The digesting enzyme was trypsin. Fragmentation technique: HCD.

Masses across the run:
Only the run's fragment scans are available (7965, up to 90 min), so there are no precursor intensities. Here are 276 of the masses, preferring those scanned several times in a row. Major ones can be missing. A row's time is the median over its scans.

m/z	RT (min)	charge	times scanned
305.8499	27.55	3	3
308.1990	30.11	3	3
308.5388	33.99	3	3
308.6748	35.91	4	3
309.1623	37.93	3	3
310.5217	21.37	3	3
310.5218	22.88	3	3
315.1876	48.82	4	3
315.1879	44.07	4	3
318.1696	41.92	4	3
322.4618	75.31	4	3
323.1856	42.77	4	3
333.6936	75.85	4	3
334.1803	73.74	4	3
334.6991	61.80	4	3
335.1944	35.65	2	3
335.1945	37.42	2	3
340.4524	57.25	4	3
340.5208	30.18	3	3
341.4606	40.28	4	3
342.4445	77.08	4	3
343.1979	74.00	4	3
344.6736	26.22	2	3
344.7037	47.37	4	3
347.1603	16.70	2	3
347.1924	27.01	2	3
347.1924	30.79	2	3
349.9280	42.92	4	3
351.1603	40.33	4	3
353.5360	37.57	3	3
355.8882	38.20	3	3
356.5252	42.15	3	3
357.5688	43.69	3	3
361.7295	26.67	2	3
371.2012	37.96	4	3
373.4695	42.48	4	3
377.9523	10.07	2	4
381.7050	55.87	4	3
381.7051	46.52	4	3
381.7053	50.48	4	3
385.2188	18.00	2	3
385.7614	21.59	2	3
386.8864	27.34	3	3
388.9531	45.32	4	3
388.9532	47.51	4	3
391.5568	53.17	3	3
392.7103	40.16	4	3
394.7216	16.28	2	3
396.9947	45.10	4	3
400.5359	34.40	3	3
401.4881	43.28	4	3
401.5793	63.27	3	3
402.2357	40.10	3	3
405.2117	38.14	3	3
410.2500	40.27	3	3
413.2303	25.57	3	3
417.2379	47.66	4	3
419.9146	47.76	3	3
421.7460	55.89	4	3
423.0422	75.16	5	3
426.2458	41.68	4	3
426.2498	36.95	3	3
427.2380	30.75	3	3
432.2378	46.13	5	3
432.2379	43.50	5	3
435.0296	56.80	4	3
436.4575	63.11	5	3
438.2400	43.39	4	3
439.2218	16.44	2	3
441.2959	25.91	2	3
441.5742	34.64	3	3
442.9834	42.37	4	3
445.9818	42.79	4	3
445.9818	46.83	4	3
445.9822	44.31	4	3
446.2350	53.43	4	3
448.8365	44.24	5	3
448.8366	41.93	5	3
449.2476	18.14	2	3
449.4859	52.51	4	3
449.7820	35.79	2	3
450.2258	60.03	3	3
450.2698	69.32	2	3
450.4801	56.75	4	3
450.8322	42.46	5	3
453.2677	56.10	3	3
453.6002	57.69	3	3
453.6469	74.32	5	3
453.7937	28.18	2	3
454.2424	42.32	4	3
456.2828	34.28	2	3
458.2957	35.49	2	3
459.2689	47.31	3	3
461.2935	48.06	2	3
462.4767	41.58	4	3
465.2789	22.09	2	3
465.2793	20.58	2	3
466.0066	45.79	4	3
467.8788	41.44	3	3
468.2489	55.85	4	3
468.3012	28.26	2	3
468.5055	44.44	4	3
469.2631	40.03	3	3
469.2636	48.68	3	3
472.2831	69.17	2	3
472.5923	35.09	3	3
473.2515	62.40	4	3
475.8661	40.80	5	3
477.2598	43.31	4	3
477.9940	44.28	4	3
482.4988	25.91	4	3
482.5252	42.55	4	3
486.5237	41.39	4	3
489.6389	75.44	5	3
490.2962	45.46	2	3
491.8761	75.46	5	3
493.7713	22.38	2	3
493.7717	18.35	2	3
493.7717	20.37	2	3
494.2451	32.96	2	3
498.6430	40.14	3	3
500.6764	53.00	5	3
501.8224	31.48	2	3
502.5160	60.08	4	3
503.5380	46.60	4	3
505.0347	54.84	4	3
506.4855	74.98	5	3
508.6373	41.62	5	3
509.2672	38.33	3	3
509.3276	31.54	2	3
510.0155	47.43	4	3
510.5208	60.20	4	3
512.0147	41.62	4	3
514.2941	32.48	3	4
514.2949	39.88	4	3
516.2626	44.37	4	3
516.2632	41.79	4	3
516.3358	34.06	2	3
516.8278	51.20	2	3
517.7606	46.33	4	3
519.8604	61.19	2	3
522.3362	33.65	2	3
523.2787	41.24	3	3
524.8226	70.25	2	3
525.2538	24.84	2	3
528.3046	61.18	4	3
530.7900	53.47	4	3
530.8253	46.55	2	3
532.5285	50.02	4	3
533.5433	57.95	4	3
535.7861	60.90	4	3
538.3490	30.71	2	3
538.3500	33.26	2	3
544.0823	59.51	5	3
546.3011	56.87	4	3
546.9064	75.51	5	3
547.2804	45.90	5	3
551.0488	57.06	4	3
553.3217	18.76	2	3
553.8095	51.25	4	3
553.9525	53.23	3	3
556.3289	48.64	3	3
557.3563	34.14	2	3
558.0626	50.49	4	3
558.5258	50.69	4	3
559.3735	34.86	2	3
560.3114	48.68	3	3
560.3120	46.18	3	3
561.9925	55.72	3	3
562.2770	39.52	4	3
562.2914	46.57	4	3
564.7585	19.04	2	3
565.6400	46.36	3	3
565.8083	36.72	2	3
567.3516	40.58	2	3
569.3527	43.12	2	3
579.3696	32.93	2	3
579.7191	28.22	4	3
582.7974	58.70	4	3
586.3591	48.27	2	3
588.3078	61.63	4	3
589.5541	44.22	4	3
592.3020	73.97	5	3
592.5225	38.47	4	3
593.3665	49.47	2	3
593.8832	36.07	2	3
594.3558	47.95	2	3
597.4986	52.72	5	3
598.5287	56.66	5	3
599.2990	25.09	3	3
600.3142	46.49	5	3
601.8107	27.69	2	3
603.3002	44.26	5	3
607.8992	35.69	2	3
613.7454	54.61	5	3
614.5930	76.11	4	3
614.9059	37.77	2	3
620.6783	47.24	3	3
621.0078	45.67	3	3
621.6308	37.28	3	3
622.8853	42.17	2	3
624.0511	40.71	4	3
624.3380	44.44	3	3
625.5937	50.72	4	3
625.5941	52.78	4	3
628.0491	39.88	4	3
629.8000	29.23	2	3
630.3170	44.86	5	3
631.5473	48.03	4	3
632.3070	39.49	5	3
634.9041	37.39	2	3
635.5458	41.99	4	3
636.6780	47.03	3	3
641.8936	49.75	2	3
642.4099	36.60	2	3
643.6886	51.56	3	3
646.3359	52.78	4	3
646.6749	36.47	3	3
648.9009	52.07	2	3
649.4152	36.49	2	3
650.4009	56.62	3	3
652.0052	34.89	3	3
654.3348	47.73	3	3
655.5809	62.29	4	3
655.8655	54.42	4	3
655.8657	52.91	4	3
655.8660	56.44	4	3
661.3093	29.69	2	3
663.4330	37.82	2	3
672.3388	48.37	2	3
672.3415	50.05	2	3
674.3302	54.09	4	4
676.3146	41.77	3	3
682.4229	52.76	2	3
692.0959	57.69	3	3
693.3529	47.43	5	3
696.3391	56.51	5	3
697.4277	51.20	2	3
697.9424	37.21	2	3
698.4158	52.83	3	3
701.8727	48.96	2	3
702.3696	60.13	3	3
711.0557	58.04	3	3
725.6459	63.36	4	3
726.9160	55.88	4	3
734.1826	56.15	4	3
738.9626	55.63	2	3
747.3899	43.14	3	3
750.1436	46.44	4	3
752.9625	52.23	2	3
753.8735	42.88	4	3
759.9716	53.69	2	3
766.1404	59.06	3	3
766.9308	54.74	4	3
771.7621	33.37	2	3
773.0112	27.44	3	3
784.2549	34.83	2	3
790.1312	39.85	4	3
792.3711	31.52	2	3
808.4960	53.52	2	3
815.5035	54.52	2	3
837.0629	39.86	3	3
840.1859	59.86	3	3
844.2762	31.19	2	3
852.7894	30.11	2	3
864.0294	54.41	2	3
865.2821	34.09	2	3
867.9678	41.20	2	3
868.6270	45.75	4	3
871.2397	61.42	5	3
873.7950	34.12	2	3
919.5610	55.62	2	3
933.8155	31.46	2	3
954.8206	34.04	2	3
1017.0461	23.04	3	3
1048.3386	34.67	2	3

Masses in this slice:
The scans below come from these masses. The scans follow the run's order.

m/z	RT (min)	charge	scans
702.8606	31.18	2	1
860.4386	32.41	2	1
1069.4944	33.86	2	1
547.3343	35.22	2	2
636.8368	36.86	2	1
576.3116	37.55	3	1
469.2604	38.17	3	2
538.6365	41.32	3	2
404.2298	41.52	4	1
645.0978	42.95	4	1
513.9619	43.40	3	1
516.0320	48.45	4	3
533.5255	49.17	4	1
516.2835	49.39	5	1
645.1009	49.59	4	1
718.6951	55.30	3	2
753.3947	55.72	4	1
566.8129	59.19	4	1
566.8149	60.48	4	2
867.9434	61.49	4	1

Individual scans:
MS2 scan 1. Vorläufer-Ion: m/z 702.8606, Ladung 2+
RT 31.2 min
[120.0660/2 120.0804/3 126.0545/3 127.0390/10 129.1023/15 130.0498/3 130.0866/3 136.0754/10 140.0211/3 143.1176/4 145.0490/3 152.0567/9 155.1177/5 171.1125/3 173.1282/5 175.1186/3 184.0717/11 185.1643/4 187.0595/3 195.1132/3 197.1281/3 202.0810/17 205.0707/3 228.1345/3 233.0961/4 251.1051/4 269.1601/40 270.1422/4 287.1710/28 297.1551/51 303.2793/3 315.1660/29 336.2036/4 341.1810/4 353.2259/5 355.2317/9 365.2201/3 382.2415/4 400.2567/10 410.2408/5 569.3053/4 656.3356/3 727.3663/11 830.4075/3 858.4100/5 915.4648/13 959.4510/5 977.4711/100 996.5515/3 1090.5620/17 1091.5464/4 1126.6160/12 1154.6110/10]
Peak labels:
120.0660  y1 +T
251.1051  y2 +M
977.4711  y9
1090.5620  y10 +I
202.0810  b3 +GGS
315.1660  b4 +I
996.5515  b10
1154.6110  b12 +SA
233.0961  y2-H2O
959.4510  y9-H2O
184.0717  b3-H2O
297.1551  b4-H2O
410.2408  b5-H2O
569.3053  b12-NH3²⁺
287.1710  a4
1126.6160  a12
197.1281  internal PV
656.3356  internal PVRSES
Shortlist:
- GGSIIPVRSESAMT	0.90

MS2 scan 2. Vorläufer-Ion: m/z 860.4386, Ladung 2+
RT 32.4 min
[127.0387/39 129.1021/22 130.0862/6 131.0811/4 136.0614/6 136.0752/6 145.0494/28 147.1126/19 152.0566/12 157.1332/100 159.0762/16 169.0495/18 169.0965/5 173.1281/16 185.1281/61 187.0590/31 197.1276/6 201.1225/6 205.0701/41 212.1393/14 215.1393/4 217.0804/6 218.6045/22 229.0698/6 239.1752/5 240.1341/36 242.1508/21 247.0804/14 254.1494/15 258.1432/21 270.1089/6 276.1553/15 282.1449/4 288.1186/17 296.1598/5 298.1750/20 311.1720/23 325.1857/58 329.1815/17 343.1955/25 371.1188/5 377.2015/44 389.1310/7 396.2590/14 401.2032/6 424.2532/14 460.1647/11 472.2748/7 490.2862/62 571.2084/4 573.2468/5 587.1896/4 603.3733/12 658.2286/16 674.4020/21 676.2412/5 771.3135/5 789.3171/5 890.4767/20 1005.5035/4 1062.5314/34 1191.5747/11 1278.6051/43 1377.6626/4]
Peak labels:
147.1126  y1 +K
276.1553  y2 +E
377.2015  y3 +T
490.2862  y4 +L
603.3733  y5 +I
674.4020  y6 +A
890.4767  y8 +SE
1005.5035  y9 +D
1062.5314  y10 +G
1191.5747  y11 +E
1278.6051  y12 +S
1377.6626  y13 +V
185.1281  b2 +AI
242.1508  b3 +G
343.1955  b4 +T
129.1021  y1-H2O
130.0862  y1-NH3
258.1432  y2-H2O
472.2748  y4-H2O
325.1857  b4-H2O
424.2532  b5-H2O
157.1332  a2
131.0811  internal GT-CO
159.0762  internal GT
173.1281  internal TV-CO
197.1276  internal LT-H2O
201.1225  internal TV
215.1393  internal LT
217.0804  internal SE
270.1089  internal SEA-H2O
288.1186  internal SEA
389.1310  internal SEGD
401.2032  internal SEAI
Shortlist:
- AIGTVSEGDSEAILTEK	0.99

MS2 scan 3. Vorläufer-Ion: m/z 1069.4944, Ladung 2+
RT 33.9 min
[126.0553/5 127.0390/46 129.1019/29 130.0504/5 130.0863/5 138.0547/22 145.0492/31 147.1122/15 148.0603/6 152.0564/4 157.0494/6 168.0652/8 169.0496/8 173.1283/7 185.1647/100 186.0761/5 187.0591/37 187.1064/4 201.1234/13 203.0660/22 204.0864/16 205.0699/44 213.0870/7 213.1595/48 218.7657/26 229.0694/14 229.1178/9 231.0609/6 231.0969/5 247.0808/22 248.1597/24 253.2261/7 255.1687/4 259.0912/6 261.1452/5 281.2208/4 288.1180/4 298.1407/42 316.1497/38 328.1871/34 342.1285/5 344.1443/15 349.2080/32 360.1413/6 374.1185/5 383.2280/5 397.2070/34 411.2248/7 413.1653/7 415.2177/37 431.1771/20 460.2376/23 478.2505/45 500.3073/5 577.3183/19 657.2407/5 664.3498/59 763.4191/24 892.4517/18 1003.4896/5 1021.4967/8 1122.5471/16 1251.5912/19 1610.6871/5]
Peak labels:
147.1122  y1 +K
248.1597  y2 +T
349.2080  y3 +T
478.2505  y4 +E
577.3183  y5 +V
664.3498  y6 +S
763.4191  y7 +V
892.4517  y8 +E
1021.4967  y9 +E
1122.5471  y10 +T
1251.5912  y11 +E
1610.6871  y14 +DDE
213.1595  b2 +VI
328.1871  b3 +D
415.2177  b4 +S
129.1019  y1-H2O
130.0863  y1-NH3
460.2376  y4-H2O
1003.4896  y9-H2O
397.2070  b4-H2O
185.1647  a2
173.1283  internal SL-CO
187.1064  internal VS
201.1234  internal SL
203.0660  internal DS
213.0870  internal ET-H2O
229.1178  internal ID
231.0609  internal DD
231.0969  internal ET
259.0912  internal EE
298.1407  internal IDS-H2O
316.1497  internal IDS
342.1285  internal EET-H2O
344.1443  internal LDD
360.1413  internal EET
374.1185  internal DEE
431.1771  internal DSLD
Shortlist:
- VIDSLDDEETEEVSVETTK	0.99

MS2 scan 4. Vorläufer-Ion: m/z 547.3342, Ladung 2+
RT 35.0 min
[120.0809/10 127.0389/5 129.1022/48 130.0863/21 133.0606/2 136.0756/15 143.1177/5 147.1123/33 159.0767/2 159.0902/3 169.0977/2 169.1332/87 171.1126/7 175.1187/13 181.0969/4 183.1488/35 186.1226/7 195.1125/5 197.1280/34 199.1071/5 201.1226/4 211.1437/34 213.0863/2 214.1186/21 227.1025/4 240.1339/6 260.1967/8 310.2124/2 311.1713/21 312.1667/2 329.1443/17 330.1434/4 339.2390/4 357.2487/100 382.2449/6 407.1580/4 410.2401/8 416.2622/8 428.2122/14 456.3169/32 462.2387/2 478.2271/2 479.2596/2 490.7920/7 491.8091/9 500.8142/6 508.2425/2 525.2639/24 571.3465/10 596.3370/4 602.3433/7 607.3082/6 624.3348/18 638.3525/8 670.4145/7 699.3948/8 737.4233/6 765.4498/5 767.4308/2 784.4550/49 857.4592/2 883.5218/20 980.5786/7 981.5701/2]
Peak labels:
147.1123  y1 +K
260.1967  y2 +I
357.2487  y3 +P
456.3169  y4 +V
571.3465  y5 +D
670.4145  y6 +V
784.4550  y7 +N
883.5218  y8 +V
980.5786  y9 +P
490.7920  y9²⁺
211.1437  b2 +IP
310.2124  b3 +V
638.3525  b6 +NVD
737.4233  b7 +V
129.1022  y1-H2O
130.0863  y1-NH3
339.2390  y3-H2O
767.4308  y7-NH3
183.1488  a2
169.1332  internal PV-CO
186.1226  internal VN-CO
197.1280  internal PV
214.1186  internal VN
311.1713  internal PVN
329.1443  internal NVD
410.2401  internal PVNV
428.2122  internal VNVD
525.2639  internal PVNVD
624.3348  internal PVNVDV
Shortlist:
- IPVNVDVPIK	0.99

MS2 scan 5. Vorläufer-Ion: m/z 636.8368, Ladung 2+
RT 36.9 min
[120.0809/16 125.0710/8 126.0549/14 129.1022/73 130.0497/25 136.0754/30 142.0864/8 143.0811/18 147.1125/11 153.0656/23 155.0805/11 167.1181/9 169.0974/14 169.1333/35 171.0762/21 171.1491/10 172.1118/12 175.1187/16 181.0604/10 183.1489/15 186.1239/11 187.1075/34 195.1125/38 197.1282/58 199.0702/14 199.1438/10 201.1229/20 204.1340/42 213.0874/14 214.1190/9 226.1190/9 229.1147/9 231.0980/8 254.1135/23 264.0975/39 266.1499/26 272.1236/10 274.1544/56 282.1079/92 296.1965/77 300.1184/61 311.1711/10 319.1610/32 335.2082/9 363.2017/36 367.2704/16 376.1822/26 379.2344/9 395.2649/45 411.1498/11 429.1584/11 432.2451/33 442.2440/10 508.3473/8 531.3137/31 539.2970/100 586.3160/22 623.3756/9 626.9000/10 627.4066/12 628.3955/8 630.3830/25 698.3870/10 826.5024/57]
Peak labels:
147.1125  y1 +K
204.1340  y2 +G
319.1610  y3 +D
432.2451  y4 +I
531.3137  y5 +V
630.3830  y6 +V
826.5024  y8 +PV
130.0497  b1 +(ac)-S
129.1022  y1-H2O
186.1239  y2-H2O
187.1075  y2-NH3
199.0702  b2-H2O
300.1184  b3-H2O
429.1584  b4-H2O
296.1965  internal PVV
395.2649  internal PVVV
508.3473  internal PVVVI
623.3756  internal PVVVID
Shortlist:
- (ac)-SSTEPVVVIDGK	0.99

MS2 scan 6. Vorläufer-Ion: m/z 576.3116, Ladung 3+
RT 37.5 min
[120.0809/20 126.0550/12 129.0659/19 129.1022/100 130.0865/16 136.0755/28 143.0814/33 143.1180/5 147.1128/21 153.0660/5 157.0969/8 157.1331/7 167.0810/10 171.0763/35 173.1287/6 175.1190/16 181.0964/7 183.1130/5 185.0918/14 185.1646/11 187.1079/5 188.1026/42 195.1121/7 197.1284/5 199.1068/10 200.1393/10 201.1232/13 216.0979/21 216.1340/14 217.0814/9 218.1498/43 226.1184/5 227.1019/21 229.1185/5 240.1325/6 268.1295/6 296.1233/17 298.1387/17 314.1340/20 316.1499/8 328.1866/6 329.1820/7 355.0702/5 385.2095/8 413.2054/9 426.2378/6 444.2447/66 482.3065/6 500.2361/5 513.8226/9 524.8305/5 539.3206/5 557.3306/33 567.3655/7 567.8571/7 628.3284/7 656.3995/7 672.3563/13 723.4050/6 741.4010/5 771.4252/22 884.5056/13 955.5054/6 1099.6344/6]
Peak labels:
147.1128  y1 +K
218.1498  y2 +A
444.2447  y4 +PE
557.3306  y5 +I
672.3563  y6 +D
771.4252  y7 +V
884.5056  y8 +I
1099.6344  y10 +SK
216.0979  b2 +NT
129.1022  y1-H2O
130.0865  y1-NH3
200.1393  y2-H2O
201.1232  y2-NH3
329.1820  y3-H2O
426.2378  y4-H2O
539.3206  y5-H2O
296.1233  b3-NH3
413.2054  b8-H2O²⁺
188.1026  a2
298.1387  internal PEA
314.1340  internal PSE
316.1499  internal SEV
328.1866  internal IVD
500.2361  internal PSEVS
628.3284  internal PSEVSK
Shortlist:
- NTPSEVSKIVDIPEAK	0.99

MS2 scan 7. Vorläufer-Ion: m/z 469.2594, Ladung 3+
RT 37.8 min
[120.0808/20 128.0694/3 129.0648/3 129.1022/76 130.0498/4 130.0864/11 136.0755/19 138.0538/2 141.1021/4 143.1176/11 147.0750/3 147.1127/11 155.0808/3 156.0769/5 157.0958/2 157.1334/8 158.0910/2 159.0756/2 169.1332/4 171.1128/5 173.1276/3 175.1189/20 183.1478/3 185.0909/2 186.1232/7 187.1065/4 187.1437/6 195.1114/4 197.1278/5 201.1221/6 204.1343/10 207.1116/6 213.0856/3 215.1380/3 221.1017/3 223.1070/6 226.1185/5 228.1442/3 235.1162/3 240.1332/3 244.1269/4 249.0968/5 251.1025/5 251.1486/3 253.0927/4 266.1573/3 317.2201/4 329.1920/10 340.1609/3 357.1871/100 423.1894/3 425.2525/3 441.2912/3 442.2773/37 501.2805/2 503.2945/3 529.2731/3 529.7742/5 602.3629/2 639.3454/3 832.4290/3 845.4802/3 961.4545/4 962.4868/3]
Peak labels: none made
Shortlist: no peptide assigned

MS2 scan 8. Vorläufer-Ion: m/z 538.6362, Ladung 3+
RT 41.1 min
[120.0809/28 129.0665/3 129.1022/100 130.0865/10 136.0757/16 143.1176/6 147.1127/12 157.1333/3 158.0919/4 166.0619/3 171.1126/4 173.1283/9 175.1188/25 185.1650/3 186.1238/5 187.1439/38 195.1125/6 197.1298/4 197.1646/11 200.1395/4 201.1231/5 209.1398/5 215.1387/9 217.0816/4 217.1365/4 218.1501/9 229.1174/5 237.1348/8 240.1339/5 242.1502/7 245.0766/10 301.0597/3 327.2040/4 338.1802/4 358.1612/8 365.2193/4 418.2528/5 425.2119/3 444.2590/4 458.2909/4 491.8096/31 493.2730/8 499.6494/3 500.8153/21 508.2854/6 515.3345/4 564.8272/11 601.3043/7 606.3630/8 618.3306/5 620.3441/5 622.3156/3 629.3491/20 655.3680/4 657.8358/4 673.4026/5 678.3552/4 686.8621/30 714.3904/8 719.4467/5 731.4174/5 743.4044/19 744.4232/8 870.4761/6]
Peak labels:
175.1188  y1 +R
418.2528  y3 +SR
618.3306  y5 +AE
731.4174  y6 +I
444.2590  y8²⁺ +GV
508.2854  y9²⁺ +Q
564.8272  y10²⁺ +L
629.3491  y11²⁺ +E
686.8621  y12²⁺ +D
743.4044  y13²⁺ +I
158.0919  y1-NH3
601.3043  y5-NH3
714.3904  y6-NH3
870.4761  y8-NH3
620.3441  y11-H2O²⁺
678.3552  y12-NH3²⁺
358.1612  internal IDE
Shortlist:
- KIDELQGVIAESRR	0.99

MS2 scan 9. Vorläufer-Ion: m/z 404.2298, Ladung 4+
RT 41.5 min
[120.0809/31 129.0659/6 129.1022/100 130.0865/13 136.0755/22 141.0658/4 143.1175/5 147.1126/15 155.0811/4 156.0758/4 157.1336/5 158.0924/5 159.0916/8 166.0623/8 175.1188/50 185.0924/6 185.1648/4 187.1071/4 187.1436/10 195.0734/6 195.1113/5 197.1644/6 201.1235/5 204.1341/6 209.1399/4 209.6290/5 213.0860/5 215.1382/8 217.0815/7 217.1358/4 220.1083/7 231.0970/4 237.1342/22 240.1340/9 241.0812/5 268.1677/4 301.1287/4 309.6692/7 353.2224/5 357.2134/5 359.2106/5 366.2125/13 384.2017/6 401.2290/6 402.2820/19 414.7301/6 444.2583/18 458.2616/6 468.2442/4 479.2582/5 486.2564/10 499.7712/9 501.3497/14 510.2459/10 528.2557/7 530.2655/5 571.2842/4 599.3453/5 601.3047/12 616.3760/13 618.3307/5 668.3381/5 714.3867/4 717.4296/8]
The same neutral mass as scan 8, in a different charge state and at about the same time. Shared peaks include that scan's y1, y5 and y8²⁺.
Peak labels:
175.1188  y1 +R
209.6290  y3²⁺ +SR
618.3307  y5 +AE
309.6692  y5²⁺
366.2125  y6²⁺ +I
444.2583  y8²⁺ +GV
357.2134  b3 +KID
486.2564  b4 +E
599.3453  b5 +L
158.0924  y1-NH3
401.2290  y3-NH3
530.2655  y4-NH3
601.3047  y5-NH3
714.3867  y6-NH3
499.7712  y9-NH3²⁺
468.2442  b4-H2O
384.2017  b7-NH3²⁺
458.2616  a4
Shortlist:
- KIDELQGVIAESRR	0.99
Further peaks fit a co-eluting peptide: VHFGSLEETDVVKR (4+), giving b2 237.1342, y3 402.2820, y4 501.3497, b5 528.2557, y5 616.3760, y6 717.4296

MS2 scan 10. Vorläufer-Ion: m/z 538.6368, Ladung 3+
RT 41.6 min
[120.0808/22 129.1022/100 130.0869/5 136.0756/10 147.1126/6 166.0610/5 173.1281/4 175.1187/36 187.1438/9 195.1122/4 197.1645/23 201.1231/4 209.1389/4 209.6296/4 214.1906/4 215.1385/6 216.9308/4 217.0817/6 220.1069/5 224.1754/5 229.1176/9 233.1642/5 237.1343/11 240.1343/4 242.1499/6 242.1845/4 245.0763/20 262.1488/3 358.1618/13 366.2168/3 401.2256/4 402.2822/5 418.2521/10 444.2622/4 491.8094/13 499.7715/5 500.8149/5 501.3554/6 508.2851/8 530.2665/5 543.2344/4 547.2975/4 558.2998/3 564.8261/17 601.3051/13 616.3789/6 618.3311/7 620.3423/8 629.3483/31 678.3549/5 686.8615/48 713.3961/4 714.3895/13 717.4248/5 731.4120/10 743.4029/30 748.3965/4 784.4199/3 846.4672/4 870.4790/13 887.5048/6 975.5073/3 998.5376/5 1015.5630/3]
Same neutral mass as scan 9, in a different charge state and at about the same time. The peaks in common include that scan's y1, y3²⁺ and y5.
Peak labels:
175.1187  y1 +R
418.2521  y3 +SR
209.6296  y3²⁺
547.2975  y4 +E
618.3311  y5 +A
731.4120  y6 +I
887.5048  y8 +GV
1015.5630  y9 +Q
508.2851  y9²⁺
564.8261  y10²⁺ +L
629.3483  y11²⁺ +E
686.8615  y12²⁺ +D
743.4029  y13²⁺ +I
242.1845  b2 +KI
784.4199  b7
401.2256  y3-NH3
530.2665  y4-NH3
601.3051  y5-NH3
714.3895  y6-NH3
870.4790  y8-NH3
998.5376  y9-NH3
499.7715  y9-NH3²⁺
620.3423  y11-H2O²⁺
678.3549  y12-NH3²⁺
224.1754  b2-H2O
214.1906  a2
201.1231  internal ID-CO
217.0817  internal ES
229.1176  internal ID
242.1499  internal LQ
245.0763  internal DE
358.1618  internal IDE
Shortlist:
- KIDELQGVIAESRR	0.99

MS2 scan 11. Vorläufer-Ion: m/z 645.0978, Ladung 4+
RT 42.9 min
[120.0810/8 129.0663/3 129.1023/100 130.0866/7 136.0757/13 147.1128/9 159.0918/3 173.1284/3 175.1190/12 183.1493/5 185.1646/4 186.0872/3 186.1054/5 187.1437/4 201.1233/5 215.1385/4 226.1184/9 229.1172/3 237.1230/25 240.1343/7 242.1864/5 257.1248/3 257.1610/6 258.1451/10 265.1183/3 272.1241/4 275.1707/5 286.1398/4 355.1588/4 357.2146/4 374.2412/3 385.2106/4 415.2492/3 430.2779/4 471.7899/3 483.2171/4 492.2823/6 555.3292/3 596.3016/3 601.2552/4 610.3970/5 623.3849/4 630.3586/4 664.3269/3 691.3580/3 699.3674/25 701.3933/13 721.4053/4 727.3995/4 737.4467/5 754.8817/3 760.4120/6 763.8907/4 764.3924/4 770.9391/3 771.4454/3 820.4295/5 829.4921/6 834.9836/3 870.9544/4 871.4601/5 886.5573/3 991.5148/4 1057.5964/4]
Peak labels:
175.1190  y1 +R
430.2779  y4 +VVG
737.4467  y7 +HAV
699.3674  y12²⁺
763.8907  y13²⁺ +E
820.4295  y14²⁺ +L
870.9544  y15²⁺ +T
242.1864  b2 +IK
754.8817  y13-H2O²⁺
630.3586  b11-H2O²⁺
136.0757  imm(Y)
764.3924  y13²⁺ M+1
871.4601  y15²⁺ M+1
Shortlist:
- IKPQEQLTLEPYERDHAVVVGR	0.90
Further peaks fit a co-eluting peptide: TYKVGDIVDIKANAAVQK (3+), giving y1 147.1128, b2 265.1183, y2 275.1707, y3 374.2412, b4 492.2823, b6 664.3269, y7 701.3933, y8 829.4921, b9 991.5148, y10 1057.5964

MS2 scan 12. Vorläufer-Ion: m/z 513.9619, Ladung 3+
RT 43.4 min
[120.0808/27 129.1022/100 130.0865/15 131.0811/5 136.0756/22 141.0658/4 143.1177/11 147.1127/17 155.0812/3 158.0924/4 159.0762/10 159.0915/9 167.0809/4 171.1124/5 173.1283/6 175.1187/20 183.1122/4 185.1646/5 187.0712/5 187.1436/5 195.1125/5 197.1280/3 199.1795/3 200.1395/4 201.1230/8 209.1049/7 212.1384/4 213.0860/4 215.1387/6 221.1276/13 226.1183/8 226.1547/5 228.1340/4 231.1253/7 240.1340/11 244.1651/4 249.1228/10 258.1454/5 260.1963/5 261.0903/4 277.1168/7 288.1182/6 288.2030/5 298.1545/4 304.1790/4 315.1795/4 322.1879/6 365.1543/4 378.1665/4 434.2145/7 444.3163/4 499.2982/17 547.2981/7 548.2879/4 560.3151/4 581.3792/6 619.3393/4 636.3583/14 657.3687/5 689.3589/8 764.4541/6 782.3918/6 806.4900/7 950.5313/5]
Peak labels:
147.1127  y1 +K
260.1963  y2 +I
187.1436  y3²⁺ +I
444.3163  y4 +A
581.3792  y5 +H
806.4900  y7 +PQ
619.3393  b5
548.2879  b9²⁺
129.1022  y1-H2O
130.0865  y1-NH3
212.1384  b2-H2O
120.0808  imm(F)
Shortlist:
- KTFELNPQHAIIK selected as M+1	0.90

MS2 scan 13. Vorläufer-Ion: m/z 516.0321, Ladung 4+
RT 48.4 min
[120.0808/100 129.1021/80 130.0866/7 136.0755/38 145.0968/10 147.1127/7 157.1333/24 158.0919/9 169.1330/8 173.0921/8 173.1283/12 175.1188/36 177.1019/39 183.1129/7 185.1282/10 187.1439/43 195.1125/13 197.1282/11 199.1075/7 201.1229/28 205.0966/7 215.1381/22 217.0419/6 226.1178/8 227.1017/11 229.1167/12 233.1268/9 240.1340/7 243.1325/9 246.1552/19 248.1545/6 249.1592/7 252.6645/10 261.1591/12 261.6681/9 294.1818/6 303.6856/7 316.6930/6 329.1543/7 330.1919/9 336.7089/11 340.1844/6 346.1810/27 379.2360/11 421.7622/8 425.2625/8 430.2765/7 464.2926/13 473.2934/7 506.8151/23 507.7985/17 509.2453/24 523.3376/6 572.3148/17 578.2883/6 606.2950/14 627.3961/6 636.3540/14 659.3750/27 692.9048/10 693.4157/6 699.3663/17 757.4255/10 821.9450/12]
Peak labels: none made
Shortlist: no reliable match

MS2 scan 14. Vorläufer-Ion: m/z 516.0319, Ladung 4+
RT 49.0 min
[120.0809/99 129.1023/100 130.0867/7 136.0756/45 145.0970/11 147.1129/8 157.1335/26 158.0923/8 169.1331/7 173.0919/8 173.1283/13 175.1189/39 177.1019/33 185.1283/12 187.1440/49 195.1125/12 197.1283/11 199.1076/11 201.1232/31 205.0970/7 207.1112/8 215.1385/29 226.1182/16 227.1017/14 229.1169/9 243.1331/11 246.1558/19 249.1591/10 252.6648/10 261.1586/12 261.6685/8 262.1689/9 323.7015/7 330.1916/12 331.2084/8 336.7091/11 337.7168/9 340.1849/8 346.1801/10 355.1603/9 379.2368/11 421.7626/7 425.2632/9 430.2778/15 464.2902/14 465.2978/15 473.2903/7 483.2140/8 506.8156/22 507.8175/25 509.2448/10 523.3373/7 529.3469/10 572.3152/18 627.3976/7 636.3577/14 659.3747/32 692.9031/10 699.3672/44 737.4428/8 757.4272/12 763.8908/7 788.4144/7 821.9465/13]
Peak labels:
175.1189  y1 +R
425.2632  y3 +LH
659.3747  y5 +PH
330.1916  y5²⁺
788.4144  y6 +E
185.1283  b2 +AL
158.0923  y1-NH3
157.1335  a2
340.1849  internal PEL
120.0809  imm(F)
Shortlist:
- ALTPELFATVDIEPHLHR selected as M+2	0.50

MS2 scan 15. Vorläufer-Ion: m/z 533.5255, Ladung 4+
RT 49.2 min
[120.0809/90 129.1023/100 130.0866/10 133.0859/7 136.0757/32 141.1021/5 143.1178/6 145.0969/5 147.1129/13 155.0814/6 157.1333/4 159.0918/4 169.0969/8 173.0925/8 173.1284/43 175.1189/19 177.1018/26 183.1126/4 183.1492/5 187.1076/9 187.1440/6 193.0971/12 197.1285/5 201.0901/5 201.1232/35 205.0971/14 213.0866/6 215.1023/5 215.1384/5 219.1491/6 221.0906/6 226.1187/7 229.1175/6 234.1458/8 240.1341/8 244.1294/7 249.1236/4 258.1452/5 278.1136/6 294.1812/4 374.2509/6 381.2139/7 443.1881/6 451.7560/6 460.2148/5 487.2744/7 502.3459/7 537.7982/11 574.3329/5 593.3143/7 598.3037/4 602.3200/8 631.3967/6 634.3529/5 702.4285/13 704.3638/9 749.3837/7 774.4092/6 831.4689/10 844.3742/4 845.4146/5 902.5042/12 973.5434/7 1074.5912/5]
Peak labels:
147.1129  y1 +K
374.2509  y3 +AR
502.3459  y4 +K
702.4285  y6 +AE
831.4689  y7 +E
902.5042  y8 +A
451.7560  y8²⁺
973.5434  y9 +A
487.2744  y9²⁺
1074.5912  y10 +T
537.7982  y10²⁺
602.3200  y11²⁺ +E
704.3638  y13²⁺ +GF
201.1232  b2 +SL
258.1452  b3 +G
129.1023  y1-H2O
130.0866  y1-NH3
593.3143  y11-H2O²⁺
183.1126  b2-H2O
240.1341  b3-H2O
460.2148  b5-H2O
173.1284  a2
145.0969  internal TA-CO
155.0814  internal TA-H2O
173.0925  internal TA
177.1018  internal GF-CO
193.0971  internal GY-CO
205.0971  internal GF
221.0906  internal GY
226.1187  internal TAA-H2O
244.1294  internal TAA
278.1136  internal GYG
120.0809  imm(F)
136.0757  imm(Y)
Shortlist:
- SLGYGFVGFETAAEAEKARK	0.99

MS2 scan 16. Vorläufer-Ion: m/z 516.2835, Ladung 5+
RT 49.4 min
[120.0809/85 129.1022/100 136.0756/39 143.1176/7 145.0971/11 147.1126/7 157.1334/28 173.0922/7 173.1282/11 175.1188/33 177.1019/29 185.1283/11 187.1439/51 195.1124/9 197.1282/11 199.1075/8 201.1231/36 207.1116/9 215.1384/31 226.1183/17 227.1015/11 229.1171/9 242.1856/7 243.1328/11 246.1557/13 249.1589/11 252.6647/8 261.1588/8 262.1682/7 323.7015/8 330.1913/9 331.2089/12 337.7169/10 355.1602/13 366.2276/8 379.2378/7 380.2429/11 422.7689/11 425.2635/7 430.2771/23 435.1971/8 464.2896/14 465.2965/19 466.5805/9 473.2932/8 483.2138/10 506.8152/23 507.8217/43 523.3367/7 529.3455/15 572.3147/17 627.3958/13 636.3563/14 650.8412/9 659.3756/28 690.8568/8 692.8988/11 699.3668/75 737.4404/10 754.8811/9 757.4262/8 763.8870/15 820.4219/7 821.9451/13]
The same neutral mass as scan 11, in a different charge state, but 6 min later. The peaks in common include scan 11's b2, y1, y4, y7, y12²⁺ and y13²⁺.
Peak labels:
175.1188  y1 +R
331.2089  y3 +VG
430.2771  y4 +V
529.3455  y5 +V
737.4404  y7 +HA
650.8412  y11²⁺
699.3668  y12²⁺ +P
466.5805  y12³⁺
763.8870  y13²⁺ +E
242.1856  b2 +IK
690.8568  y12-NH3²⁺
754.8811  y13-H2O²⁺
355.1602  internal PQE
136.0756  imm(Y)
Shortlist:
- IKPQEQLTLEPYERDHAVVVGR	0.90

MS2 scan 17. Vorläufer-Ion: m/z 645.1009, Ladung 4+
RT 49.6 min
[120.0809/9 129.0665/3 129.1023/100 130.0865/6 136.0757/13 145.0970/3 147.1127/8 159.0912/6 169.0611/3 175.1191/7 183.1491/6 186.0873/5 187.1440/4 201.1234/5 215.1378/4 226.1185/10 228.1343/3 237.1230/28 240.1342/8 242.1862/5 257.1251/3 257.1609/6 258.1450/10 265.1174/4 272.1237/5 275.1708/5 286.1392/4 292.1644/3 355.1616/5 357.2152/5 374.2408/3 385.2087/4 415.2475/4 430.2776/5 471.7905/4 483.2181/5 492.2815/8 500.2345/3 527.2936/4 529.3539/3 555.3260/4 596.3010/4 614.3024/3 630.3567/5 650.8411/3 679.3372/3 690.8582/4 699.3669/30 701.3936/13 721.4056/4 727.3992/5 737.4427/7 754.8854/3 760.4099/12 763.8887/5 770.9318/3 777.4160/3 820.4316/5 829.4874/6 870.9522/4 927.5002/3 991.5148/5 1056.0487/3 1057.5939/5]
Same neutral mass as scan 16, at another charge and at about the same time. Shared peaks include scan 16's b2, y1, y4, y7, y11²⁺, y12²⁺ and y13²⁺.
Peak labels:
175.1191  y1 +R
430.2776  y4 +VVG
737.4427  y7 +HAV
650.8411  y11²⁺
699.3669  y12²⁺ +P
763.8887  y13²⁺ +E
820.4316  y14²⁺ +L
870.9522  y15²⁺ +T
927.5002  y16²⁺ +L
1056.0487  y18²⁺ +EQ
242.1862  b2 +IK
690.8582  y12-NH3²⁺
754.8854  y13-H2O²⁺
630.3567  b11-H2O²⁺
355.1616  internal PQE
483.2181  internal PQEQ
596.3010  internal PQEQL
136.0757  imm(Y)
Shortlist:
- IKPQEQLTLEPYERDHAVVVGR	0.99
Further peaks fit a co-eluting peptide: TYKVGDIVDIKANAAVQK (3+), giving y1 147.1127, b2 265.1174, y2 275.1708, y3 374.2408, b4 492.2815, y7 701.3936, b7 777.4160, y8 829.4874, b9 991.5148, y10 1057.5939

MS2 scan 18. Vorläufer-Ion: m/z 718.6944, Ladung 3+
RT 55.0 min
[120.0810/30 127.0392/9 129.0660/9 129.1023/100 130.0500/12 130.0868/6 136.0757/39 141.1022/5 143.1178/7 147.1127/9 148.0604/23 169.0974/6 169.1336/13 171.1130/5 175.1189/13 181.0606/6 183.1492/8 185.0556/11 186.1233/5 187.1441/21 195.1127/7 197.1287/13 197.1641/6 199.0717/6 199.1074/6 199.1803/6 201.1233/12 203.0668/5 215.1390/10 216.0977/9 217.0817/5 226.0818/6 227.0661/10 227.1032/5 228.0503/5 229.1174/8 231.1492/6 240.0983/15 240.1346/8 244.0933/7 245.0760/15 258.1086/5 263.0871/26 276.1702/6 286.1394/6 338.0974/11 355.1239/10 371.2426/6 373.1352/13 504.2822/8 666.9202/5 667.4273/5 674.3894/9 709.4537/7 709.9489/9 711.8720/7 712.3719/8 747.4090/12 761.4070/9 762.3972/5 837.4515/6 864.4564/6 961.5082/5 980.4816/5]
Peak labels:
148.0604  y1 +E
263.0871  y2 +D
276.1702  b2 +KF
504.2822  b4 +LD
674.3894  b6 +GI
837.4515  b7 +Y
711.8720  b12²⁺
761.4070  b13²⁺ +V
130.0500  y1-H2O
245.0760  y2-H2O
373.1352  y3-H2O
371.2426  b3-H2O
186.1233  b3-H2O²⁺
286.1394  internal LDG
120.0810  imm(F)
136.0757  imm(Y)
712.3719  b12²⁺ M+1
Shortlist:
- KFLDGIYVSERNVLEQDE	0.45
- KFLDGIYVSERNVIEQDE	0.45
These differ only by I and L, which have the same mass.

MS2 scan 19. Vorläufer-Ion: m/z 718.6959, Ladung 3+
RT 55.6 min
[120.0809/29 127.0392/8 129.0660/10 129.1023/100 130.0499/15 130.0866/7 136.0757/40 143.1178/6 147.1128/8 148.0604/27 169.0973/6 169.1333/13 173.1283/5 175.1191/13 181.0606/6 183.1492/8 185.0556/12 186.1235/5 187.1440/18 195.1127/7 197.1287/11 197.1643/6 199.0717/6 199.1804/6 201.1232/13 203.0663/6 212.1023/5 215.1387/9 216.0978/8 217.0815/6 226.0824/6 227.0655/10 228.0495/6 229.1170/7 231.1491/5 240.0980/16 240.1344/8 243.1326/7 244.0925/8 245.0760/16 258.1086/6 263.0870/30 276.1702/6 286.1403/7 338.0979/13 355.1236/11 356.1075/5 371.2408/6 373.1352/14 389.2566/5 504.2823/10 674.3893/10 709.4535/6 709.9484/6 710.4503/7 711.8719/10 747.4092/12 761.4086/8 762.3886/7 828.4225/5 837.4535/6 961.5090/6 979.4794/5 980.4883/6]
Peak labels:
148.0604  y1 +E
263.0870  y2 +D
276.1702  b2 +KF
389.2566  b3 +L
504.2823  b4 +D
674.3893  b6 +GI
837.4535  b7 +Y
711.8719  b12²⁺
761.4086  b13²⁺ +V
130.0499  y1-H2O
245.0760  y2-H2O
373.1352  y3-H2O
371.2408  b3-H2O
186.1235  b3-H2O²⁺
286.1403  internal LDG
120.0809  imm(F)
136.0757  imm(Y)
Shortlist:
- KFLDGIYVSERNVLEQDE	0.50
- KFLDGIYVSERNVIEQDE	0.50
These differ only by I and L, which have the same mass.

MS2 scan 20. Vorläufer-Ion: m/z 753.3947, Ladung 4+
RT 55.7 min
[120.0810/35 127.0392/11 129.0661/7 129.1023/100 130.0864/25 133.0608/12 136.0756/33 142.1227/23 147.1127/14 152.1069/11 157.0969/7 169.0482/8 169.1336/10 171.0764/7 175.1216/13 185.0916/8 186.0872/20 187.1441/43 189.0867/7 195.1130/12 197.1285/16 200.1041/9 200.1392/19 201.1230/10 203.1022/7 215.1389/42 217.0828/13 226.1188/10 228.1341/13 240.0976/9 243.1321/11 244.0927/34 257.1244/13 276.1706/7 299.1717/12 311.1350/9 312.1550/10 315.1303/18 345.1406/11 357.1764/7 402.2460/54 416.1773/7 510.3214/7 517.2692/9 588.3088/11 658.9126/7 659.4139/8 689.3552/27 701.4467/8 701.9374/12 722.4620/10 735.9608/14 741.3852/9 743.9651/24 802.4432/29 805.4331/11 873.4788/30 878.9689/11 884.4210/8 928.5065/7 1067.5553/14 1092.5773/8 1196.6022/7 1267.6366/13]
Peak labels:
175.1216  y1 +R
402.2460  y4 +LGG
517.2692  y5 +D
588.3088  y6 +A
689.3552  y7 +T
802.4432  y8 +L
873.4788  y9 +A
1067.5553  y11 +GH
1196.6022  y12 +E
1267.6366  y13 +A
741.3852  y15²⁺ +TI
805.4331  y16²⁺ +K
878.9689  y17²⁺ +F
928.5065  y18²⁺ +V
1092.5773  y21²⁺ +EQA
215.1389  b2 +LT
197.1285  b2-H2O
312.1550  b3-H2O
187.1441  a2
228.1341  internal LGG
257.1244  internal AAN
299.1717  internal ANI
315.1303  internal DQA
345.1406  internal TDQ
357.1764  internal NIE
416.1773  internal TDQA
120.0810  imm(F)
Shortlist:
- LTDQAANIEQAVFKTIAEGHALTADLGGR	0.99

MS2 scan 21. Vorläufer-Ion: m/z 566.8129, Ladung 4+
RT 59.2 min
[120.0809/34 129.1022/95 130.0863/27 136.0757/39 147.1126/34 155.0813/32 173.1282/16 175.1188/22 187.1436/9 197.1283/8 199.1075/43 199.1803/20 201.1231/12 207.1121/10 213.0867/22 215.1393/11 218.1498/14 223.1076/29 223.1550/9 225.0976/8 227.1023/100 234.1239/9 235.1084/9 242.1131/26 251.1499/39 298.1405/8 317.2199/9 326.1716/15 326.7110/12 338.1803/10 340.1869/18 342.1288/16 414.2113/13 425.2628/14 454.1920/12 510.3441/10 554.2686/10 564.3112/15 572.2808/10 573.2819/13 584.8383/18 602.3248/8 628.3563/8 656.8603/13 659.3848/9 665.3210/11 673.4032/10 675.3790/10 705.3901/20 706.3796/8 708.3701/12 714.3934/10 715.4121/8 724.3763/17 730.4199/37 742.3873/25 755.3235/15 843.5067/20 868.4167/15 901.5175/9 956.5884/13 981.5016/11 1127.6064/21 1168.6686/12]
Peak labels:
147.1126  y1 +K
218.1498  y2 +A
317.2199  y3 +V
659.3848  y6 +ARD
730.4199  y7 +A
843.5067  y8 +I
956.5884  y9 +L
1168.6686  y11 +PD
584.8383  y11²⁺
628.3563  y12²⁺ +S
656.8603  y13²⁺ +G
705.3901  y14²⁺ +P
251.1499  b2 +LH
338.1803  b3 +S
572.2808  b5 +FS
742.3873  b7 +IG
129.1022  y1-H2O
130.0863  y1-NH3
201.1231  y2-NH3
234.1239  b4-H2O²⁺
554.2686  b5-H2O
724.3763  b7-H2O
223.1550  a2
714.3934  a7
242.1131  internal PGS
326.1716  internal PDL
414.2113  internal AARD
454.1920  internal PGSPD
120.0809  imm(F)
Shortlist:
- LHSFSIGLPGSPDLIAARDVAK	0.99

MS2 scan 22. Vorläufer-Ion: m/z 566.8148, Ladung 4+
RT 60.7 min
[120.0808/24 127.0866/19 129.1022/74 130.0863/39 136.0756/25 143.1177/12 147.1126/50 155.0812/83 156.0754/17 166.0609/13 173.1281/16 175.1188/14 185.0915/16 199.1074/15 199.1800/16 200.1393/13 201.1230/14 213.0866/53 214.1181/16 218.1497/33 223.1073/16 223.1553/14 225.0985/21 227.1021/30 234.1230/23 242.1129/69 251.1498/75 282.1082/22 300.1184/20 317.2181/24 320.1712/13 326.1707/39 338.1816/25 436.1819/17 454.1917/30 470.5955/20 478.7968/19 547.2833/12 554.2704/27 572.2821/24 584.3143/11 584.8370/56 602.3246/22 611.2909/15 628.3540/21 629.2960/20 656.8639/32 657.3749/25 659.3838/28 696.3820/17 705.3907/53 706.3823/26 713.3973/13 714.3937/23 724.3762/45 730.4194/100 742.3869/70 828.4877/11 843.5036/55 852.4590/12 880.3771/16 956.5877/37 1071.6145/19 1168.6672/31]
Same precursor as scan 21, but 2 min later. Recurring here: scan 21's y7, y8, y9, y11, y11²⁺, y12²⁺, y13²⁺ and y14²⁺.
Peak labels:
147.1126  y1 +K
218.1497  y2 +A
317.2181  y3 +V
659.3838  y6 +ARD
730.4194  y7 +A
843.5036  y8 +I
956.5877  y9 +L
478.7968  y9²⁺
1071.6145  y10 +D
1168.6672  y11 +P
584.8370  y11²⁺
628.3540  y12²⁺ +S
656.8639  y13²⁺ +G
705.3907  y14²⁺ +P
470.5955  y14³⁺
251.1498  b2 +LH
338.1816  b3 +S
572.2821  b5 +FS
742.3869  b7 +IG
129.1022  y1-H2O
130.0863  y1-NH3
200.1393  y2-H2O
201.1230  y2-NH3
713.3973  y7-NH3
696.3820  y14-H2O²⁺
320.1712  b3-H2O
234.1230  b4-H2O²⁺
554.2704  b5-H2O
724.3762  b7-H2O
223.1553  a2
714.3937  a7
127.0866  internal PG-CO
155.0812  internal PG
185.0915  internal SP
213.0866  internal PD
225.0985  internal HS
242.1129  internal PGS
282.1082  internal SPD-H2O
300.1184  internal SPD
326.1707  internal PDL
454.1917  internal PGSPD
120.0808  imm(F)
Shortlist:
- LHSFSIGLPGSPDLIAARDVAK	0.99

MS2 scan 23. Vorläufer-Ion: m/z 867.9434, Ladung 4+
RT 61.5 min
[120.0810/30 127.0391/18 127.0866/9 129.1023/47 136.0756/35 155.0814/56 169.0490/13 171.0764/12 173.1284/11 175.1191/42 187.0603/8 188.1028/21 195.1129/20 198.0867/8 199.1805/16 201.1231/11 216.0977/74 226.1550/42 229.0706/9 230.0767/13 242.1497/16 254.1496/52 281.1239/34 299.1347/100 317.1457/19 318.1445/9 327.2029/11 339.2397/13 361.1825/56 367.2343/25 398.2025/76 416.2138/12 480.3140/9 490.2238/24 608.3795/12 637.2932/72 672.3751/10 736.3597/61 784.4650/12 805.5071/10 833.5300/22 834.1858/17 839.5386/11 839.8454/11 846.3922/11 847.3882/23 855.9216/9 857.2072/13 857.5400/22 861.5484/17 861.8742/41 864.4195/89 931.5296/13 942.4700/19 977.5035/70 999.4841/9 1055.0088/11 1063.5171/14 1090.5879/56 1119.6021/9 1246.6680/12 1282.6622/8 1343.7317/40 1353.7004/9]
Peak labels:
175.1191  y1 +R
361.1825  y3 +GE
490.2238  y4 +E
637.2932  y5 +F
736.3597  y6 +V
864.4195  y7 +Q
977.5035  y8 +I
1090.5879  y9 +L
1246.6680  y11 +GV
1343.7317  y12 +P
672.3751  y12²⁺
216.0977  b2 +NT
317.1457  b3 +T
416.2138  b4 +V
942.4700  b17²⁺
999.4841  b18²⁺ +N
1063.5171  b19²⁺ +Q
847.3882  y7-NH3
198.0867  b2-H2O
299.1347  b3-H2O
398.2025  b4-H2O
1055.0088  b19-NH3²⁺
188.1028  a2
127.0866  internal PG-CO
155.0814  internal PG
173.1284  internal TV-CO
201.1231  internal TV
230.0767  internal DN
242.1497  internal IQ
254.1496  internal PGV
327.2029  internal PTK
367.2343  internal PGVL
480.3140  internal PGVLI
608.3795  internal PGVLIQ
120.0810  imm(F)
136.0756  imm(Y)
Shortlist:
- NTTVPTKKSEIFSTYADNQPGVLIQVFEGER	0.99

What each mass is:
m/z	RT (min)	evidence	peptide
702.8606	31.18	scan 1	GGSIIPVRSESAMT
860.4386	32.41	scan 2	AIGTVSEGDSEAILTEK
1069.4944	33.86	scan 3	VIDSLDDEETEEVSVETTK
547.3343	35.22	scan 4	IPVNVDVPIK
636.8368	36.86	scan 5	(ac)-SSTEPVVVIDGK
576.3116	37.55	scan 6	NTPSEVSKIVDIPEAK
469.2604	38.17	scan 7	unassigned
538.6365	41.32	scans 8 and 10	KIDELQGVIAESRR
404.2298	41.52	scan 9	KIDELQGVIAESRR
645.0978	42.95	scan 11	IKPQEQLTLEPYERDHAVVVGR
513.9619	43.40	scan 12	KTFELNPQHAIIK selected as M+1
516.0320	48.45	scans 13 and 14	ALTPELFATVDIEPHLHR selected as M+2 (uncertain)
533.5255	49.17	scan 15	SLGYGFVGFETAAEAEKARK
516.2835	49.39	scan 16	IKPQEQLTLEPYERDHAVVVGR
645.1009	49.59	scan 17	IKPQEQLTLEPYERDHAVVVGR
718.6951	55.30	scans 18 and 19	KFLDGIYVSERNVLEQDE (I or L uncertain)
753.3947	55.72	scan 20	LTDQAANIEQAVFKTIAEGHALTADLGGR
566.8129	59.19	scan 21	LHSFSIGLPGSPDLIAARDVAK
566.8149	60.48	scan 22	LHSFSIGLPGSPDLIAARDVAK
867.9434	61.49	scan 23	NTTVPTKKSEIFSTYADNQPGVLIQVFEGER